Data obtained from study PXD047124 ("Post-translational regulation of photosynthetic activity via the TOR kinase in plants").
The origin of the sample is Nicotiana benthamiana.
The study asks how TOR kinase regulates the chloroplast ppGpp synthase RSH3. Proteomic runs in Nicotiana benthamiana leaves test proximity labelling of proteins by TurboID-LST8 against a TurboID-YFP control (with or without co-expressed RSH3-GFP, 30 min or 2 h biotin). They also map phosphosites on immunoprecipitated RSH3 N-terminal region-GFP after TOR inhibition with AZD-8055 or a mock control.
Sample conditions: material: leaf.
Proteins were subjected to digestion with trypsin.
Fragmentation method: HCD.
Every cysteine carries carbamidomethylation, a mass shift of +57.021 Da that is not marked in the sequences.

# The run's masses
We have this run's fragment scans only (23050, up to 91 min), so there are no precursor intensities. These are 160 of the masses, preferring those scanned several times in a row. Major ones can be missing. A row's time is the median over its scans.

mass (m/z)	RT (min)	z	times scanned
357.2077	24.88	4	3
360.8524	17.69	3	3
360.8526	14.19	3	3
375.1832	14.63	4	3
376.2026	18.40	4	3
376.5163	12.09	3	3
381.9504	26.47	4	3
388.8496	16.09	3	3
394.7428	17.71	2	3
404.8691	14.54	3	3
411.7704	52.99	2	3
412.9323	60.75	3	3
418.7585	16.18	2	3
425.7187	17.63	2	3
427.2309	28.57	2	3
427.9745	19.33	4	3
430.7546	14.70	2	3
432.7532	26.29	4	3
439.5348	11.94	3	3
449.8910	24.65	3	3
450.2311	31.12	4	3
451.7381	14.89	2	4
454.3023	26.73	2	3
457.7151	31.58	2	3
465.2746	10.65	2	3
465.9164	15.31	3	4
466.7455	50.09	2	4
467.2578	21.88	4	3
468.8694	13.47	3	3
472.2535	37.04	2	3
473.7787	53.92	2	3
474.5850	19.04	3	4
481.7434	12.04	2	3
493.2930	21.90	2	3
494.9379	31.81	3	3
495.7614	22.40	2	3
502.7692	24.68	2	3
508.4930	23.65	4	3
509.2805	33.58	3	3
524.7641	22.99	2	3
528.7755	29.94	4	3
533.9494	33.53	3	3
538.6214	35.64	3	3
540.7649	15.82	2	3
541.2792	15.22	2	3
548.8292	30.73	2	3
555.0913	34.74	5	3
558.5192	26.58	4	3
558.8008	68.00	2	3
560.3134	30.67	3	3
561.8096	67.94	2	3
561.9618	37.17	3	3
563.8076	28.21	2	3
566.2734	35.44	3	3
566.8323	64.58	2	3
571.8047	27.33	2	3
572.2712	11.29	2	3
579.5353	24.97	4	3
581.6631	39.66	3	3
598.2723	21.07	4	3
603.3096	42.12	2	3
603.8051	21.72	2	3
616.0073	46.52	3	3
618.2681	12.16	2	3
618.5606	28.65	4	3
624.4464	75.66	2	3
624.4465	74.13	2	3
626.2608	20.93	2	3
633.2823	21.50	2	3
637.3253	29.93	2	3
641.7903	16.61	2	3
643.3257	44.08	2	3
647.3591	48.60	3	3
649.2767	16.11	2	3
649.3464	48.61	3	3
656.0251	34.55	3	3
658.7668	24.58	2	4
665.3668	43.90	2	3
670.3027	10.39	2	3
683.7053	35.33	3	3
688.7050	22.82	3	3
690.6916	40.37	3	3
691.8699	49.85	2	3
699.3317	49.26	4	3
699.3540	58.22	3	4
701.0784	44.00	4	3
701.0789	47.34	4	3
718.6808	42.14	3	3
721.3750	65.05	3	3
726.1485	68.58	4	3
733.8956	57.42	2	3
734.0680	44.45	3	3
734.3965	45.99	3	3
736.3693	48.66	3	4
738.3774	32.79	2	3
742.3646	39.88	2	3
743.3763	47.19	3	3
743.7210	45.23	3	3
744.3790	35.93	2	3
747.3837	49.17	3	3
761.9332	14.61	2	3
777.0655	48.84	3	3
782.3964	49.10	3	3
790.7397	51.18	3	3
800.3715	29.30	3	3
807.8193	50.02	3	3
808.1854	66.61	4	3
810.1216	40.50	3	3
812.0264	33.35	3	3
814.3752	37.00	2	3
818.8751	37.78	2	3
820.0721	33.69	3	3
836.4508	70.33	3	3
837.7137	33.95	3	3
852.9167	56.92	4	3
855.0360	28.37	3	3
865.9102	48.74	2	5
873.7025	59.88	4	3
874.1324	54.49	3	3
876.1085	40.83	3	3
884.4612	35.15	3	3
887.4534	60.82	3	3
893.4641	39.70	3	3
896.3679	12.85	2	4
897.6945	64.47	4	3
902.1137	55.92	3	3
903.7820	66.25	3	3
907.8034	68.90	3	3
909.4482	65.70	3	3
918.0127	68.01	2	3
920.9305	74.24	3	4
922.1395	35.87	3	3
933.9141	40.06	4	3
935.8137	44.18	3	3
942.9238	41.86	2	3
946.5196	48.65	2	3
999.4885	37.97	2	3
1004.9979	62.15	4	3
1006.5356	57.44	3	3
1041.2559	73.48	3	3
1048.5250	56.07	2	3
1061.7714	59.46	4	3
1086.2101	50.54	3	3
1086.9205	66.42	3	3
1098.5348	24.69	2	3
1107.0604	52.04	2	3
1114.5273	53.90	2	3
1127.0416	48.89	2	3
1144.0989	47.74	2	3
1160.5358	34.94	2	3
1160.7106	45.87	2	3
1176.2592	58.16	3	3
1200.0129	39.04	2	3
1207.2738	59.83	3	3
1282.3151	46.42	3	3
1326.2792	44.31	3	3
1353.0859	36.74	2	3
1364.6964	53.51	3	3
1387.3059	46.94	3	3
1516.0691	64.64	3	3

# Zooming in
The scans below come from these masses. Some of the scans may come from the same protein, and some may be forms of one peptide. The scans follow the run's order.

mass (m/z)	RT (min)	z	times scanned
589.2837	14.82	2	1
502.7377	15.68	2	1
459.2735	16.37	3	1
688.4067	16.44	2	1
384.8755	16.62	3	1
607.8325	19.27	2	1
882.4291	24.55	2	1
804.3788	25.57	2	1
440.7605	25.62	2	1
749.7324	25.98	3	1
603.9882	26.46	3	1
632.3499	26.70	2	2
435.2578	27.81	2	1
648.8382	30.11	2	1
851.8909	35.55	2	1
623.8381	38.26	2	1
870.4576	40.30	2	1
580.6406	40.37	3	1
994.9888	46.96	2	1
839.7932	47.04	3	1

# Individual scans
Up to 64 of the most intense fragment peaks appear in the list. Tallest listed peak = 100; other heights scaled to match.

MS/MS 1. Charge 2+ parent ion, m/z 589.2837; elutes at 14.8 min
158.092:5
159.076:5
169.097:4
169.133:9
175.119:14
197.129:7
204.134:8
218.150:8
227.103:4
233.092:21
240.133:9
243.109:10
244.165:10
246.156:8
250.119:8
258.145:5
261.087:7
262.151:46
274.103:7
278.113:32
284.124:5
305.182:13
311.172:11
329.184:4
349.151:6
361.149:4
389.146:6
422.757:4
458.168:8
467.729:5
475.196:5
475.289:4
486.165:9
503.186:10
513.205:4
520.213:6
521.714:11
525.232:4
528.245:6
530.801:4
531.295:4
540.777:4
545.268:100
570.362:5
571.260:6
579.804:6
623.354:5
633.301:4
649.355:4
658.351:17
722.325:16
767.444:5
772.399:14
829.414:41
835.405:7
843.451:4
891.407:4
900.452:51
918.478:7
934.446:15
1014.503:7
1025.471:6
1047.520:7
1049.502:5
What it could be:
#1 YNAGNIPADSR | 99%
From: Probable voltage-gated potassium channel subunit beta (LOC104244223, A0A1U7Y7I4, Nicotiana sylvestris)
Fragment annotation: 158.092: y1-NH3, 169.097: int. PA, 175.119: y1, 243.109: int. NAG, 250.119: a2, 261.087: b2-NH3, 262.151: y2, 274.103: int. ADS, 278.113: b2, 284.124: int. PAD, 349.151: b3, 389.146: b4-NH3, 503.186: b5-NH3, 520.213: b5, 528.245: y5-NH3, 545.268: y5, 633.301: b6, 658.351: y6, 772.399: y7, 829.414: y8, 900.452: y9, 1014.503: y10

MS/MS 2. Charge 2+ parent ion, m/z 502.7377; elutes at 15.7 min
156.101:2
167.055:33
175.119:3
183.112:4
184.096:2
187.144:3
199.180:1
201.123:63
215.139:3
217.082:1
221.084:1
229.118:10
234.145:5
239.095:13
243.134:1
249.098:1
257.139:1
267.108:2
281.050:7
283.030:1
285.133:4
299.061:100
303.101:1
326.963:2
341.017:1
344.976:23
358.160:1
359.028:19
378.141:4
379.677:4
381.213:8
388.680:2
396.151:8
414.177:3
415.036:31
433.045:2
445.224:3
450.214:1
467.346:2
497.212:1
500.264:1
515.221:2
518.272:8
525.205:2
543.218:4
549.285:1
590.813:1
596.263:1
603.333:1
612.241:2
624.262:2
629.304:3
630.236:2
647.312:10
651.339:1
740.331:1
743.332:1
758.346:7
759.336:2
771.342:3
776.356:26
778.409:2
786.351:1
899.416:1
What it could be:
#1 DLEEHFSK | 99%
From: RNA-binding protein C25G10.01 (LOC107802385, A0AC58SZF4, Nicotiana tabacum)
Fragment annotation: 201.123: a2, 229.118: b2, 234.145: y2, 358.160: b3, 378.141: int. EEH-H2O, 379.677: y6-H2O++, 381.213: y3, 388.680: y6++, 396.151: int. EEH, 414.177: int. EHF, 445.224: y7++, 500.264: y4-H2O, 518.272: y4, 543.218: int. EEHF, 596.263: a5, 624.262: b5, 629.304: y5-H2O, 647.312: y5, 758.346: y6-H2O, 759.336: y6-NH3, 776.356: y6

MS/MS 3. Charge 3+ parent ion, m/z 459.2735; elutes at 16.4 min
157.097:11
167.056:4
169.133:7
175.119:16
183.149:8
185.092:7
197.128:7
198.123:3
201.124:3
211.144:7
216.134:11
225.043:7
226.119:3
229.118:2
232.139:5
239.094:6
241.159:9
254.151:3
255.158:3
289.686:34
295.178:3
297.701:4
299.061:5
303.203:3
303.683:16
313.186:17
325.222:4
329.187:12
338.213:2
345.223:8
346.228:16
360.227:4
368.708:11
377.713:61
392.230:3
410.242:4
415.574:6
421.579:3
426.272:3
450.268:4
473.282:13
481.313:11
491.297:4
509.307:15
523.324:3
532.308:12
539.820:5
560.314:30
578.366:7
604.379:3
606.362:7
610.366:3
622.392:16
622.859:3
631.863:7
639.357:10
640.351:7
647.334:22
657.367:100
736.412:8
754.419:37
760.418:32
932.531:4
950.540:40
What it could be:
#1 LPSKPVPPSQAVR | 99%
From: RGG repeats nuclear RNA binding protein A isoform 1 (LOC107782412, A0ABD8EX81, Nicotiana tabacum)
Fragment annotation: 157.097: int. PS-CO, 169.133: int. PV-CO, 175.119: y1, 183.149: a2, 185.092: int. PS, 197.128: int. PV, 198.123: int. SK-H2O, 211.144: b2, 216.134: int. SK, 295.178: int. PSK-H2O, 313.186: int. PSK, 325.222: int. KPV, 329.187: y6++, 345.223: y3, 360.227: b7++, 368.708: y7-H2O++, 377.713: y7++, 410.242: int. PSKP, 421.579: y12+++, 426.272: b4, 473.282: y4, 509.307: int. PSKPV, 523.324: b5, 539.820: y10++, 560.314: y5, 604.379: b6-H2O, 606.362: int. PSKPVP, 622.392: b6, 622.859: y12-H2O++, 631.863: y12++, 639.357: y6-H2O, 657.367: y6, 736.412: y7-H2O, 754.419: y7, 932.531: y9-H2O, 950.540: y9

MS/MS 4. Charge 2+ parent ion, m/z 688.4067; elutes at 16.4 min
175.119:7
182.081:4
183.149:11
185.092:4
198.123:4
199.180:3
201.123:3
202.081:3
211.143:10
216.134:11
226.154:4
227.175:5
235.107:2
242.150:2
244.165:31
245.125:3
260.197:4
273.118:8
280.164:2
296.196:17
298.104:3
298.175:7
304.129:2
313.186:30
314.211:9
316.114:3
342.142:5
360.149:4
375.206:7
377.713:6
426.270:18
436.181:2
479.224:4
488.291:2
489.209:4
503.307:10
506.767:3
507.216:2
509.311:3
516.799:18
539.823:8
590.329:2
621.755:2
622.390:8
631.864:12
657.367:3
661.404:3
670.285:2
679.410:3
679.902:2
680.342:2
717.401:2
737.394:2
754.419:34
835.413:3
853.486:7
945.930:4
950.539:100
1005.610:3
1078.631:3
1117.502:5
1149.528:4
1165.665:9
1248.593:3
Same neutral mass as scan 3, in a different charge state and at about the same time. The peaks in common include scan 3's b6, y1, y6, y7, y7++, y9, y10++ and y12++.
What it could be:
#1 LPSKPVPPSQAVR | 99%
From: RGG repeats nuclear RNA binding protein A isoform 1 (LOC107782412, A0ABD8EX81, Nicotiana tabacum)
Fragment annotation: 175.119: y1, 183.149: a2, 185.092: int. PS, 198.123: int. SK-H2O, 211.143: b2, 216.134: int. SK, 226.154: int. KP, 280.164: b3-H2O, 298.175: b3, 313.186: int. PSK, 377.713: y7++, 426.270: b4, 539.823: y10++, 622.390: b6, 631.864: y12++, 657.367: y6, 737.394: y7-NH3, 754.419: y7, 853.486: y8, 950.539: y9, 1078.631: y10, 1165.665: y11

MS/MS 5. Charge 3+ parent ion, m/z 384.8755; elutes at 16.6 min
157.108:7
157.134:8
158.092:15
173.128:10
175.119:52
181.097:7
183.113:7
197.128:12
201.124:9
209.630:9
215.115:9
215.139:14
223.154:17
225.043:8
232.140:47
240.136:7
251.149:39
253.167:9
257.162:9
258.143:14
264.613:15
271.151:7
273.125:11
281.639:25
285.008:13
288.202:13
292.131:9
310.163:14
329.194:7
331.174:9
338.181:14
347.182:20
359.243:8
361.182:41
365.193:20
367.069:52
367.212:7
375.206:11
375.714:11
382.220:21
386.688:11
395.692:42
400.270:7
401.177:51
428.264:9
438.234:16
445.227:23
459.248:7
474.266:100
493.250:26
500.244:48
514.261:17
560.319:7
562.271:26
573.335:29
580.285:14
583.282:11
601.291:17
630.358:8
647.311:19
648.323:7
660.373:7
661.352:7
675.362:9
What it could be:
#1 HLNQSVLEGR | 99%
From: RNA-binding protein C25G10.01 (LOC107802385, A0AC58SZF4, Nicotiana tabacum)
Fragment annotation: 157.108: y1-H2O, 158.092: y1-NH3, 175.119: y1, 181.097: y3++, 215.115: y2-NH3, 223.154: a2, 232.140: y2, 251.149: b2, 281.639: b5-H2O++, 331.174: b6-H2O++, 347.182: b3-H2O, 361.182: y3, 365.193: b3, 474.266: y4, 493.250: b4, 562.271: b5-H2O, 573.335: y5, 580.285: b5

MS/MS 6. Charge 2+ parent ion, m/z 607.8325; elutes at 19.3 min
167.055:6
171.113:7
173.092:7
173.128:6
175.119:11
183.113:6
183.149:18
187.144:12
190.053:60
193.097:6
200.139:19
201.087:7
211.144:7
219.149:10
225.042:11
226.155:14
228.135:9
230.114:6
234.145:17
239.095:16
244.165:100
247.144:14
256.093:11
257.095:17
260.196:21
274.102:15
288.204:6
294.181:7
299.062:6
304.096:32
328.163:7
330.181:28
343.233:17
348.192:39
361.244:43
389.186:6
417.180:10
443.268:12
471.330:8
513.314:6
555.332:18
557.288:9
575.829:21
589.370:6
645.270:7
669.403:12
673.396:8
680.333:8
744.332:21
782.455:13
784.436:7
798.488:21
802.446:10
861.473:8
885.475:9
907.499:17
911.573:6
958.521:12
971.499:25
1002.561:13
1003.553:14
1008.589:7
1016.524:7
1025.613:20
What it could be:
#1 [+42.0106]-M[+15.9949]NLNNVKVPK | 99%
From: Prohibitin (LOC104233606, A0A1U7WZK2, Nicotiana sylvestris)
Fragment annotation: 190.053: b1, 226.155: y2-H2O, 244.165: y2, 304.096: b2, 328.163: int. NNV, 343.233: y3, 389.186: a3, 417.180: b3, 471.330: y4, 513.314: y9++, 575.829: parent-CH4SO++, 645.270: b5, 680.333: b6-CH4SO, 744.332: b6, 798.488: y7, 907.499: b8-CH4SO, 911.573: y8, 971.499: b8, 1008.589: y9-NH3, 1025.613: y9

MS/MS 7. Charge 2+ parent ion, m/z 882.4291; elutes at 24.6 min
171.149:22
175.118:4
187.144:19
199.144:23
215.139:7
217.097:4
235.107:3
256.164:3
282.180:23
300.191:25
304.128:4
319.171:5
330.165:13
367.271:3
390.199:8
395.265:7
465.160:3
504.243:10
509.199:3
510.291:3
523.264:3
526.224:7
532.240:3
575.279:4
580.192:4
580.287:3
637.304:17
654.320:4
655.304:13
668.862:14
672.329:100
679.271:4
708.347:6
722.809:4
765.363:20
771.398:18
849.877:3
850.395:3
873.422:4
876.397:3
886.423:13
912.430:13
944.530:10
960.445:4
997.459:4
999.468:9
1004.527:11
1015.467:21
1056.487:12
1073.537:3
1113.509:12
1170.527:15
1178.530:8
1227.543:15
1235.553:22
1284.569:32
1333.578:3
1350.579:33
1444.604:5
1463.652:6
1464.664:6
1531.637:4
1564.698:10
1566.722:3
What it could be:
#1 VVTIDGYEDVPANNEK selected as M+1 | 90%
From: Actinidain (A0A1S5WM37, Nicotiana benthamiana)
Fragment annotation: 171.149: a2, 187.144: int. TI-CO, 199.144: b2, 215.139: int. TI, 282.180: b3-H2O, 300.191: b3, 330.165: int. TID, 390.199: y3, 395.265: b4-H2O, 465.160: int. DGYE, 504.243: y4, 510.291: b5-H2O, 526.224: int. PANNE, 575.279: y5, 654.320: y6-H2O, 655.304: y6-NH3, 672.329: y6, 771.398: y7, 886.423: y8, 997.459: y9-H2O, 1015.467: y9, 1178.530: y10, 1235.553: y11, 1350.579: y12, 1463.652: y13, 1464.664: y13 isotope, 1564.698: y14
Probable co-eluting peptide: FSSCGGGGGSFGAGGGFGSR [z=2] - 175.118: y1, 235.107: b2, 319.171: y3, 523.264: y5, 580.287: y6, 637.304: y7, 765.363: y9, 912.430: y10, 999.468: y11, 1056.487: y12, 1113.509: y13, 1170.527: y14, 1227.543: y15, 1284.569: y16, 1444.604: y17, 1531.637: y18

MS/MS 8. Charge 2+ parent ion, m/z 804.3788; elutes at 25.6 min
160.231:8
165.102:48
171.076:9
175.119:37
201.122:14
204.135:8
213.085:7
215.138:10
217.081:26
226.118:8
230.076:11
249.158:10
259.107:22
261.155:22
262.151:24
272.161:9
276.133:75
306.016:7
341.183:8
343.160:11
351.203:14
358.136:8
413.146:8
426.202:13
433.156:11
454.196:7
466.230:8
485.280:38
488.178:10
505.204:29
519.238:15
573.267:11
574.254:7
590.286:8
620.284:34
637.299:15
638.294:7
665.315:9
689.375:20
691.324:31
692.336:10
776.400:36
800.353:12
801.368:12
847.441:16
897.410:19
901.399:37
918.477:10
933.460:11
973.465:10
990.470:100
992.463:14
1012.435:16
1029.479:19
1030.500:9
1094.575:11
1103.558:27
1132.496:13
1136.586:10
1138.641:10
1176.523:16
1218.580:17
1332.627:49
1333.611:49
What it could be:
#1 FQNDIGELATEENK | 99%
From: Translation initiation factor IF-3 (LOC104227157, A0A1U7WTR5, Nicotiana sylvestris)
Fragment annotation: 259.107: b2-NH3, 261.155: y2, 276.133: b2, 343.160: int. NDI, 358.136: int. QND, 488.178: b4-NH3, 505.204: b4, 519.238: y4, 620.284: y5, 691.324: y6, 933.460: y8, 990.470: y9, 1103.558: y10, 1218.580: b11, 1332.627: y12

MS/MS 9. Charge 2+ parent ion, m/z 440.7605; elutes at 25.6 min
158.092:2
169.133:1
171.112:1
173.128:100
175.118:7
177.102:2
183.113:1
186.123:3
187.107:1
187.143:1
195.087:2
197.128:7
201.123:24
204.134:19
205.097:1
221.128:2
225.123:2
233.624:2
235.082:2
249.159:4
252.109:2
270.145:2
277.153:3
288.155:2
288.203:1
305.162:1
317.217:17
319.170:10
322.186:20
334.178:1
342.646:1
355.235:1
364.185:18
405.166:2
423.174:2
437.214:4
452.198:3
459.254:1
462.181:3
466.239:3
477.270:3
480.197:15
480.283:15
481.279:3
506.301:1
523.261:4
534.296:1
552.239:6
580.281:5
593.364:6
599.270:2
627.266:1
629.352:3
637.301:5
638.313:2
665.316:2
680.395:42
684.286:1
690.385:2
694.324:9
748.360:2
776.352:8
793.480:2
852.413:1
What it could be:
#1 SLSLYLGK | 99%
From: Protein PHOSPHATE-INDUCED 1 (PHI-1, O82161, Nicotiana tabacum)
Fragment annotation: 171.112: int. LG, 173.128: a2, 183.113: b2-H2O, 186.123: y2-H2O, 187.107: y2-NH3, 201.123: b2, 204.134: y2, 249.159: int. LY-CO, 270.145: b3-H2O, 277.153: int. LY, 288.155: b3, 317.217: y3, 334.178: int. YLG, 364.185: int. SLY, 477.270: int. LSLY, 480.283: y4, 593.364: y5, 680.395: y6, 793.480: y7
Probable co-eluting peptide: HGGGGGGFGGGGFGSR [z=3] - 175.118: y1, 195.087: b2, 252.109: b3, 319.170: y3, 423.174: b6, 466.239: y4, 480.197: b7, 523.261: y5, 580.281: y6, 627.266: b8, 637.301: y7, 684.286: b9, 694.324: y8

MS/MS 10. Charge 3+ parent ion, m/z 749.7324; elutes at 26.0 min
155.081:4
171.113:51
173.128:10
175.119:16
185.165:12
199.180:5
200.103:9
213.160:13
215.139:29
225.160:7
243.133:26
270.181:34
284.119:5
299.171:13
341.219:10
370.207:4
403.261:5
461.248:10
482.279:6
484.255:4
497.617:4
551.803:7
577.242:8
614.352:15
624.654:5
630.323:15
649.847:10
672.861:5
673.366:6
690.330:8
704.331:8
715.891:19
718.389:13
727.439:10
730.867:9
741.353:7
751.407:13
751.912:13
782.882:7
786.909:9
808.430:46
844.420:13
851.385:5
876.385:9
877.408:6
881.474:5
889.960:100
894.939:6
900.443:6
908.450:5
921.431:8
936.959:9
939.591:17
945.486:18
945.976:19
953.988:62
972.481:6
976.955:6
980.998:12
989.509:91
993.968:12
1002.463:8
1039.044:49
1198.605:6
What it could be:
#1 AVVAQYNASQLITQRENVSR | 99%
From: Prohibitin (LOC104233606, A0A1U7WZK2, Nicotiana sylvestris)
Fragment annotation: 171.113: b2, 175.119: y1, 200.103: int. AQ, 215.139: int. IT, 270.181: b3, 299.171: int. VAQ, 341.219: b4, 551.803: y9++, 715.891: y12++, 751.407: y13++, 751.912: y13++ isotope, 808.430: y14++, 889.960: y15++, 945.486: y16-NH3++, 953.988: y16++, 972.481: y8-NH3, 980.998: y17-NH3++, 989.509: y8, 1039.044: y18++

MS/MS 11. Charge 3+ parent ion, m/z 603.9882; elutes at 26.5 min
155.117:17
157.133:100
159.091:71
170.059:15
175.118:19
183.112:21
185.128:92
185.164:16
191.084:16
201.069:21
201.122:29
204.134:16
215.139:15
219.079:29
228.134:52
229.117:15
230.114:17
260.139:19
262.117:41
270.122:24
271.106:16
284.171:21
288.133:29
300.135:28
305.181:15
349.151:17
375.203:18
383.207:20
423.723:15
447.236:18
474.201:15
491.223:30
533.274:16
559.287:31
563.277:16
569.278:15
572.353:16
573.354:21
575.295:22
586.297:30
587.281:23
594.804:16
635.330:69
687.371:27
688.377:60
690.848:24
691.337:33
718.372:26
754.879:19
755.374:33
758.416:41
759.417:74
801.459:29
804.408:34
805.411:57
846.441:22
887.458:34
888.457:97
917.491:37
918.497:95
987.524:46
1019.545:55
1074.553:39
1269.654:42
What it could be:
#1 ALVQEPENQLLQYHK | 99%
From: Protein PHOSPHATE-INDUCED 1 (PHI-1, O82161, Nicotiana tabacum)
Fragment annotation: 157.133: a2, 185.128: b2, 284.171: y2, 447.236: y3, 575.295: y4, 635.330: y10++, 688.377: y5, 690.848: y11-H2O++, 691.337: y11-NH3++, 754.879: y12-H2O++, 755.374: y12-NH3++, 801.459: y6, 804.408: y13-H2O++, 1269.654: y10

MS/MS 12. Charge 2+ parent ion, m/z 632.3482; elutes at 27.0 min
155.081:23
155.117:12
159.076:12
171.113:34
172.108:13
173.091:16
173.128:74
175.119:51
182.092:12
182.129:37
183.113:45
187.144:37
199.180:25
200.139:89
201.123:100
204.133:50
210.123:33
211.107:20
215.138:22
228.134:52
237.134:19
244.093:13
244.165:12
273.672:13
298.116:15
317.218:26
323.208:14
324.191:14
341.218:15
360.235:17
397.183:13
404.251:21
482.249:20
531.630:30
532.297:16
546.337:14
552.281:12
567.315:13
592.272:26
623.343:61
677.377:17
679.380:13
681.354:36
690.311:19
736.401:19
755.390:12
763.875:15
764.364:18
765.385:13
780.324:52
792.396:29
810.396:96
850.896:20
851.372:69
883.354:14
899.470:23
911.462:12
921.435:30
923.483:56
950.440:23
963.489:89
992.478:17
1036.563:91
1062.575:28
What it could be:
#1 QVLIENYSLGK | 99%
From: a variant or close relative of Protein PHOSPHATE-INDUCED 1 (PHI-1, O82161, Nicotiana tabacum)
Fragment annotation: 200.139: a2, 204.133: y2, 210.123: b2-H2O, 211.107: b2-NH3, 228.134: b2, 317.218: y3, 323.208: b3-H2O, 324.191: b3-NH3, 341.218: b3, 397.183: y7-NH3++, 404.251: y4, 567.315: y5, 623.343: parent-H2O++, 679.380: b6-H2O, 681.354: y6, 792.396: y7-H2O, 810.396: y7, 923.483: y8, 1036.563: y9

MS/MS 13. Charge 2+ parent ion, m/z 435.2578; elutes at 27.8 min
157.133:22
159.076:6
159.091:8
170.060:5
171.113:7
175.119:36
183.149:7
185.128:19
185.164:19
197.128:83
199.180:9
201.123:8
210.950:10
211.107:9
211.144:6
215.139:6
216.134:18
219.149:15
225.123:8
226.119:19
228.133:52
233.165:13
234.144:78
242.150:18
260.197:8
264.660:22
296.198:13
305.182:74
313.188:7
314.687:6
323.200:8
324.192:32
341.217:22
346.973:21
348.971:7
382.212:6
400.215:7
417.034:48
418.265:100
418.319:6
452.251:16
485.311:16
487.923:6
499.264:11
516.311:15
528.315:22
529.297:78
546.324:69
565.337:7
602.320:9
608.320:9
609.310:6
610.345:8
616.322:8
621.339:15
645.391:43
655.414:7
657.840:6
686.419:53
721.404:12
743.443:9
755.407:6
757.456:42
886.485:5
What it could be:
#1 [-17.0265]-QIVQLASK | 99%
From: Protein PHOSPHATE-INDUCED 1 (PHI-1, O82161, Nicotiana tabacum)
Fragment annotation: 159.076: int. AS, 197.128: a2, 201.123: y4-NH3++, 216.134: y2-H2O, 225.123: b2, 228.133: int. VQ, 234.144: y2, 264.660: y5-H2O++, 296.198: a3, 305.182: y3, 313.188: int. QLA, 314.687: y6-NH3++, 323.200: y6++, 324.192: b3, 341.217: int. IVQ, 418.265: y4, 452.251: b4, 528.315: y5-H2O, 529.297: y5-NH3, 546.324: y5, 565.337: b5, 645.391: y6
Probable co-eluting peptide: IAGLEVLR [z=2] - 175.119: y1, 185.128: b2, 242.150: b3, 516.311: y4, 686.419: y6, 757.456: y7

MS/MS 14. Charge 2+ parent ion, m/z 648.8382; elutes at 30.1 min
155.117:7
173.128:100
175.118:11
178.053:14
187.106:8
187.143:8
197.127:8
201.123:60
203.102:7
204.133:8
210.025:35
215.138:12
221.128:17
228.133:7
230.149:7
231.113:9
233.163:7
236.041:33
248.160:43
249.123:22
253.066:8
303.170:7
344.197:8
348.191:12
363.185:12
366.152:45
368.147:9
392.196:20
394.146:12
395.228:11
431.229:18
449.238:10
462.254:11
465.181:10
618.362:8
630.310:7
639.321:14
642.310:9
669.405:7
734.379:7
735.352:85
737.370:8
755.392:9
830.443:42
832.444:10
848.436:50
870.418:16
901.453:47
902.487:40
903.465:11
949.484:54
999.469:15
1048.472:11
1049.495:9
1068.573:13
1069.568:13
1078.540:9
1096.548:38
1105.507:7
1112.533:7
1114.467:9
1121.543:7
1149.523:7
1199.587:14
What it could be:
#1 SLFTISGEVDTK | 99%
From: Voltage-dependent anion-selective channel protein (LOC104245035, A0A1U7YI13, Nicotiana sylvestris)
Fragment annotation: 173.128: a2, 187.143: int. TI-CO, 197.127: int. TI-H2O, 201.123: b2, 215.138: int. TI, 221.128: int. FT-CO, 230.149: y2-H2O, 231.113: int. FT-H2O, 248.160: y2, 249.123: int. FT, 348.191: b3, 363.185: y3, 431.229: b4-H2O, 449.238: b4, 462.254: y4, 630.310: y6-H2O, 735.352: y7, 848.436: y8, 949.484: y9, 1049.495: b10, 1078.540: y10-H2O, 1096.548: y10

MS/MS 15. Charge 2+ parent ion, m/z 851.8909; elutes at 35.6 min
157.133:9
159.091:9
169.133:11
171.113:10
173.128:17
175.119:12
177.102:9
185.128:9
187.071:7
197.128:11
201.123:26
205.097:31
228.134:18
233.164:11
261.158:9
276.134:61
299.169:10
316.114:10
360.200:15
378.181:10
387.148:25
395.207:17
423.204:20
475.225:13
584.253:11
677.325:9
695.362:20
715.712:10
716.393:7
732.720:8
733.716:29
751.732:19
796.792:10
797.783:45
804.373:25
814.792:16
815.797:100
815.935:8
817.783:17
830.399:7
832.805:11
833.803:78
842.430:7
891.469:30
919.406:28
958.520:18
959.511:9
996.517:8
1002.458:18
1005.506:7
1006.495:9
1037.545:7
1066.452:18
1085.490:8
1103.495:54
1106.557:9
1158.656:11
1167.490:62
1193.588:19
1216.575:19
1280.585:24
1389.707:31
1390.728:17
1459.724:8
What it could be:
#1 GFAFITM[+15.9949]DSLEDANR | 99%
From: RNA-binding protein C25G10.01 (LOC107802385, A0AC58SZF4, Nicotiana tabacum)
Fragment annotation: 175.119: y1, 177.102: a2, 205.097: b2, 276.134: b3, 316.114: int. EDA, 360.200: y3, 395.207: a4, 423.204: b4, 475.225: y4, 584.253: y10++, 804.373: y7, 919.406: y8, 1066.452: y9, 1103.495: y10-CH4SO, 1167.490: y10, 1216.575: y11-CH4SO, 1280.585: y11

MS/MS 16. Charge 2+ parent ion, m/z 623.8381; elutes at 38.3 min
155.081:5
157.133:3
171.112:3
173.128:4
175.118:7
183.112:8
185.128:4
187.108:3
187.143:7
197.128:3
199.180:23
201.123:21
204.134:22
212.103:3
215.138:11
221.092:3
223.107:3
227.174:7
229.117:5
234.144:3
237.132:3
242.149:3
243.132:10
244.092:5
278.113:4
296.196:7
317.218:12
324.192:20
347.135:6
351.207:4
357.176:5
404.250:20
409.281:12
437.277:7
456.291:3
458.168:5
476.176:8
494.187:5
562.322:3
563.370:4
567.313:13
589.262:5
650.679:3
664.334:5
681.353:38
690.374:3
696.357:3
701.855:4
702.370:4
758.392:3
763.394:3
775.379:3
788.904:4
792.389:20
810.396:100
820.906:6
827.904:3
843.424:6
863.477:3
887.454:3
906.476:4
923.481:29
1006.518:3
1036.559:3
Compared with scan 12, this peptide measures about 17.02 Da lighter. The peaks in common include scan 12's y2, y3, y4, y5, y6, y7, y8 and y9. Moved by the same mass: that scan's b3 to 324.192.
What it could be:
#1 [-17.0265]-QVLIENYSLGK | 99%
From: a variant or close relative of Protein PHOSPHATE-INDUCED 1 (PHI-1, O82161, Nicotiana tabacum)
Fragment annotation: 171.112: int. LG, 173.128: int. SL-CO, 183.112: a2, 187.108: y2-NH3, 199.180: int. LI-CO, 201.123: int. SL, 204.134: y2, 215.138: int. IE-CO, 227.174: int. LI, 243.132: int. IE, 244.092: int. EN, 278.113: int. NY, 296.196: a3, 317.218: y3, 324.192: b3, 357.176: int. IEN, 404.250: y4, 409.281: a4, 437.277: b4, 494.187: int. ENYS, 567.313: y5, 664.334: y6-NH3, 681.353: y6, 792.389: y7-H2O, 810.396: y7, 843.424: b7, 923.481: y8, 1036.559: y9

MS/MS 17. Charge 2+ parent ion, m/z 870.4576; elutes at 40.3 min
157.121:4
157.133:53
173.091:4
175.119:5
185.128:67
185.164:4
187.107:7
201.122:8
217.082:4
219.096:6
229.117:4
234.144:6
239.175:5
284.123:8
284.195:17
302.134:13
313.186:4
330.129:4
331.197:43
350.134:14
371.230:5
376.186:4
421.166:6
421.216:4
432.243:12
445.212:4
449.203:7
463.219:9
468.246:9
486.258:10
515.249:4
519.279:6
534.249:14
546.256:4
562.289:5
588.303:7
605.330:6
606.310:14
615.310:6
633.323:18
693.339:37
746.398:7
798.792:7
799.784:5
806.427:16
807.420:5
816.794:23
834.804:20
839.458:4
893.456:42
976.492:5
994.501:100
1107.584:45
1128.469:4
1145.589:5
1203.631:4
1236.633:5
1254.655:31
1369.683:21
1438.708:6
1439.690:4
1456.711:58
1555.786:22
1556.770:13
What it could be:
#1 AIVSDFITSLSSSTPSK | 99%
From: Protein PHOSPHATE-INDUCED 1 (PHI-1, O82161, Nicotiana tabacum)
Fragment annotation: 157.133: a2, 185.128: b2, 187.107: int. VS, 201.122: int. SL, 234.144: y2, 284.123: int. VSD-H2O, 284.195: b3, 302.134: int. VSD, 313.186: y3-H2O, 331.197: y3, 350.134: int. SDF, 371.230: b4, 376.186: int. DFI, 432.243: y4, 449.203: int. VSDF, 463.219: int. SDFI, 468.246: b5-H2O, 486.258: b5, 519.279: y5, 588.303: y6-H2O, 605.330: a6, 606.310: y6, 615.310: b6-H2O, 633.323: b6, 693.339: y7, 746.398: b7, 806.427: y8, 893.456: y9, 976.492: y10-H2O, 994.501: y10, 1107.584: y11, 1203.631: b12-H2O, 1236.633: y12-H2O, 1254.655: y12, 1369.683: y13, 1438.708: y14-H2O, 1439.690: y14-NH3, 1456.711: y14, 1555.786: y15

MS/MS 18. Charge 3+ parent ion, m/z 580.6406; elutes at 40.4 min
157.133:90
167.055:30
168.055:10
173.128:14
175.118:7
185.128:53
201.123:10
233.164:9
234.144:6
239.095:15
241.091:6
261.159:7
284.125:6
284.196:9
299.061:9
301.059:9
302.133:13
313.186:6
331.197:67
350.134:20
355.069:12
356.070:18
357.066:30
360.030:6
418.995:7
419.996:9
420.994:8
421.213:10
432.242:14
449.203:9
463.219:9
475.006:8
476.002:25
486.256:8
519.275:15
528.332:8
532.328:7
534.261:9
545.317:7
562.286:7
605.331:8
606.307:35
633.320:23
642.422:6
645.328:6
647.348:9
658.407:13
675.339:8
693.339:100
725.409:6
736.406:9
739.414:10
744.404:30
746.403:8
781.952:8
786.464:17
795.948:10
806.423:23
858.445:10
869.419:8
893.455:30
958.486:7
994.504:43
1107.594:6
Same neutral mass as scan 17, at another charge and at about the same time. The peaks in common include that scan's y4, y5, y6, y7, y8, y9, y10 and y11.
What it could be:
#1 AIVSDFITSLSSSTPSK | 99%
From: Protein PHOSPHATE-INDUCED 1 (PHI-1, O82161, Nicotiana tabacum)
Fragment annotation: 157.133: a2, 173.128: int. SL-CO, 185.128: b2, 201.123: int. SL, 233.164: int. FI-CO, 234.144: y2, 261.159: int. FI, 284.125: int. VSD-H2O, 284.196: b3, 302.133: int. VSD, 313.186: y3-H2O, 331.197: y3, 350.134: int. SDF, 432.242: y4, 449.203: int. VSDF, 463.219: int. SDFI, 486.256: b5, 519.275: y5, 605.331: a6, 606.307: y6, 633.320: b6, 693.339: y7, 746.403: b7, 806.423: y8, 893.455: y9, 994.504: y10, 1107.594: y11

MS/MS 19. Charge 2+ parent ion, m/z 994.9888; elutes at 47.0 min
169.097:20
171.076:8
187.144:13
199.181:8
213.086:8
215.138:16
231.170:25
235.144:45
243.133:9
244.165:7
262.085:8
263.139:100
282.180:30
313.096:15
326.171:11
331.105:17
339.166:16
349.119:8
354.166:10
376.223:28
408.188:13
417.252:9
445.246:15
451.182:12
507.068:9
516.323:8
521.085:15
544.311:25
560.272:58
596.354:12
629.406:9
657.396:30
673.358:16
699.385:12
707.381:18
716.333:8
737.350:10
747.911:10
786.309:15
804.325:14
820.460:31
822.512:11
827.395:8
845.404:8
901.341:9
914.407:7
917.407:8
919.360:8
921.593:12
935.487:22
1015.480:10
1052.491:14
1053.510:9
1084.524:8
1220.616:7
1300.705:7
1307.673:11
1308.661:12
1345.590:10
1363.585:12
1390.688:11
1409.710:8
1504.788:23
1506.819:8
What it could be:
#1 YVLPALYDPSTSTCSTLV selected as M+2 | 99%
From: a variant or close relative of Protein PHOSPHATE-INDUCED 1 (PHI-1, O82161, Nicotiana tabacum)
Fragment annotation: 231.170: y2, 235.144: a2, 263.139: b2, 282.180: int. LPA, 331.105: int. STC-H2O, 349.119: int. STC, 376.223: b3, 445.246: int. PALY, 544.311: b5, 560.272: int. PALYD, 629.406: a6, 657.396: b6, 820.460: b7, 935.487: b8, 1052.491: y10, 1220.616: b11, 1390.688: b13-H2O

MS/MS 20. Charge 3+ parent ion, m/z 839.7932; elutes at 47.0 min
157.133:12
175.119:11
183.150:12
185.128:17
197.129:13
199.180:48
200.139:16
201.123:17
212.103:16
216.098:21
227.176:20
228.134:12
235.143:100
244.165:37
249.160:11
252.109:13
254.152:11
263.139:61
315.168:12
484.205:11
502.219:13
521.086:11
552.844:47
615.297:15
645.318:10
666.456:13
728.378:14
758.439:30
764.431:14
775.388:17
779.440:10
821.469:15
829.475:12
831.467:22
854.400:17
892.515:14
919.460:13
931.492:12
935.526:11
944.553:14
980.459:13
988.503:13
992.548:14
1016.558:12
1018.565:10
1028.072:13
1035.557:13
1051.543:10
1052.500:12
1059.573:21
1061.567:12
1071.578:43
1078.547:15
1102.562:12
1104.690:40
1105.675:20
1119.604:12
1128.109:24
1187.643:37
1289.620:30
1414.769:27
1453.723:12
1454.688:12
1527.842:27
What it could be:
#1 VYLSADDLLLNLQDLNLETARK | 90%
From: Prohibitin (LOC104233606, A0A1U7WZK2, Nicotiana sylvestris)
Fragment annotation: 235.143: a2, 263.139: b2, 764.431: y13++, 831.467: y7, 944.553: y8, 992.548: y17++, 1028.072: y18++, 1059.573: y9, 1071.578: y19++, 1119.604: y20-NH3++, 1128.109: y20++, 1187.643: y10, 1414.769: y12, 1527.842: y13

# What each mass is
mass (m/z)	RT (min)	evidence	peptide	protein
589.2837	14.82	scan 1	YNAGNIPADSR	Probable voltage-gated potassium channel subunit beta (A0A1U7Y7I4)
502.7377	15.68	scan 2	DLEEHFSK	RNA-binding protein C25G10.01 (A0AC58SZF4)
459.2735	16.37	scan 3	LPSKPVPPSQAVR	RGG repeats nuclear RNA binding protein A isoform 1 (A0ABD8EX81)
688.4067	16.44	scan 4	LPSKPVPPSQAVR	RGG repeats nuclear RNA binding protein A isoform 1 (A0ABD8EX81)
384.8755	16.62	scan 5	HLNQSVLEGR	RNA-binding protein C25G10.01 (A0AC58SZF4)
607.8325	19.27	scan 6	[+42.0106]-M[+15.9949]NLNNVKVPK	Prohibitin (A0A1U7WZK2)
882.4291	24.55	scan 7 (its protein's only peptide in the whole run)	VVTIDGYEDVPANNEK selected as M+1	Actinidain (A0A1S5WM37) (rests on one peptide)
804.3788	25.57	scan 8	FQNDIGELATEENK	Translation initiation factor IF-3 (A0A1U7WTR5)
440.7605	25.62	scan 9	SLSLYLGK	PHI-1
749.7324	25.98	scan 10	AVVAQYNASQLITQRENVSR	Prohibitin (A0A1U7WZK2)
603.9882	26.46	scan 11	ALVQEPENQLLQYHK	PHI-1
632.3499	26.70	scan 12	QVLIENYSLGK	a variant or close relative of PHI-1
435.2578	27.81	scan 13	[-17.0265]-QIVQLASK	PHI-1
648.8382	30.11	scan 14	SLFTISGEVDTK	Voltage-dependent anion-selective channel protein (A0A1U7YI13)
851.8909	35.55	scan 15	GFAFITM[+15.9949]DSLEDANR	RNA-binding protein C25G10.01 (A0AC58SZF4)
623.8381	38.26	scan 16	[-17.0265]-QVLIENYSLGK	a variant or close relative of PHI-1
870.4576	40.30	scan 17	AIVSDFITSLSSSTPSK	PHI-1
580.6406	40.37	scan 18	AIVSDFITSLSSSTPSK	PHI-1
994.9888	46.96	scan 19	YVLPALYDPSTSTCSTLV selected as M+2	a variant or close relative of PHI-1
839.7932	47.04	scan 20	VYLSADDLLLNLQDLNLETARK	Prohibitin (A0A1U7WZK2)

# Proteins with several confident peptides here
- Scans 2, 5 and 15: 3 peptides of RNA-binding protein C25G10.01 (LOC107802385, A0AC58SZF4, Nicotiana tabacum). These scans cover residues 70-77, 97-111 and 115-124 of its 215 residues.
- Scans 6, 10 and 20: 3 peptides of Prohibitin (LOC104233606, A0A1U7WZK2, Nicotiana sylvestris). These scans cover residues 1-10, 140-159 and 268-289 of its 289 residues.
- Scans 9, 11, 12, 13, 16, 17, 18 and 19: 6 peptides of Protein PHOSPHATE-INDUCED 1 (PHI-1, O82161, Nicotiana tabacum) or of its close relatives.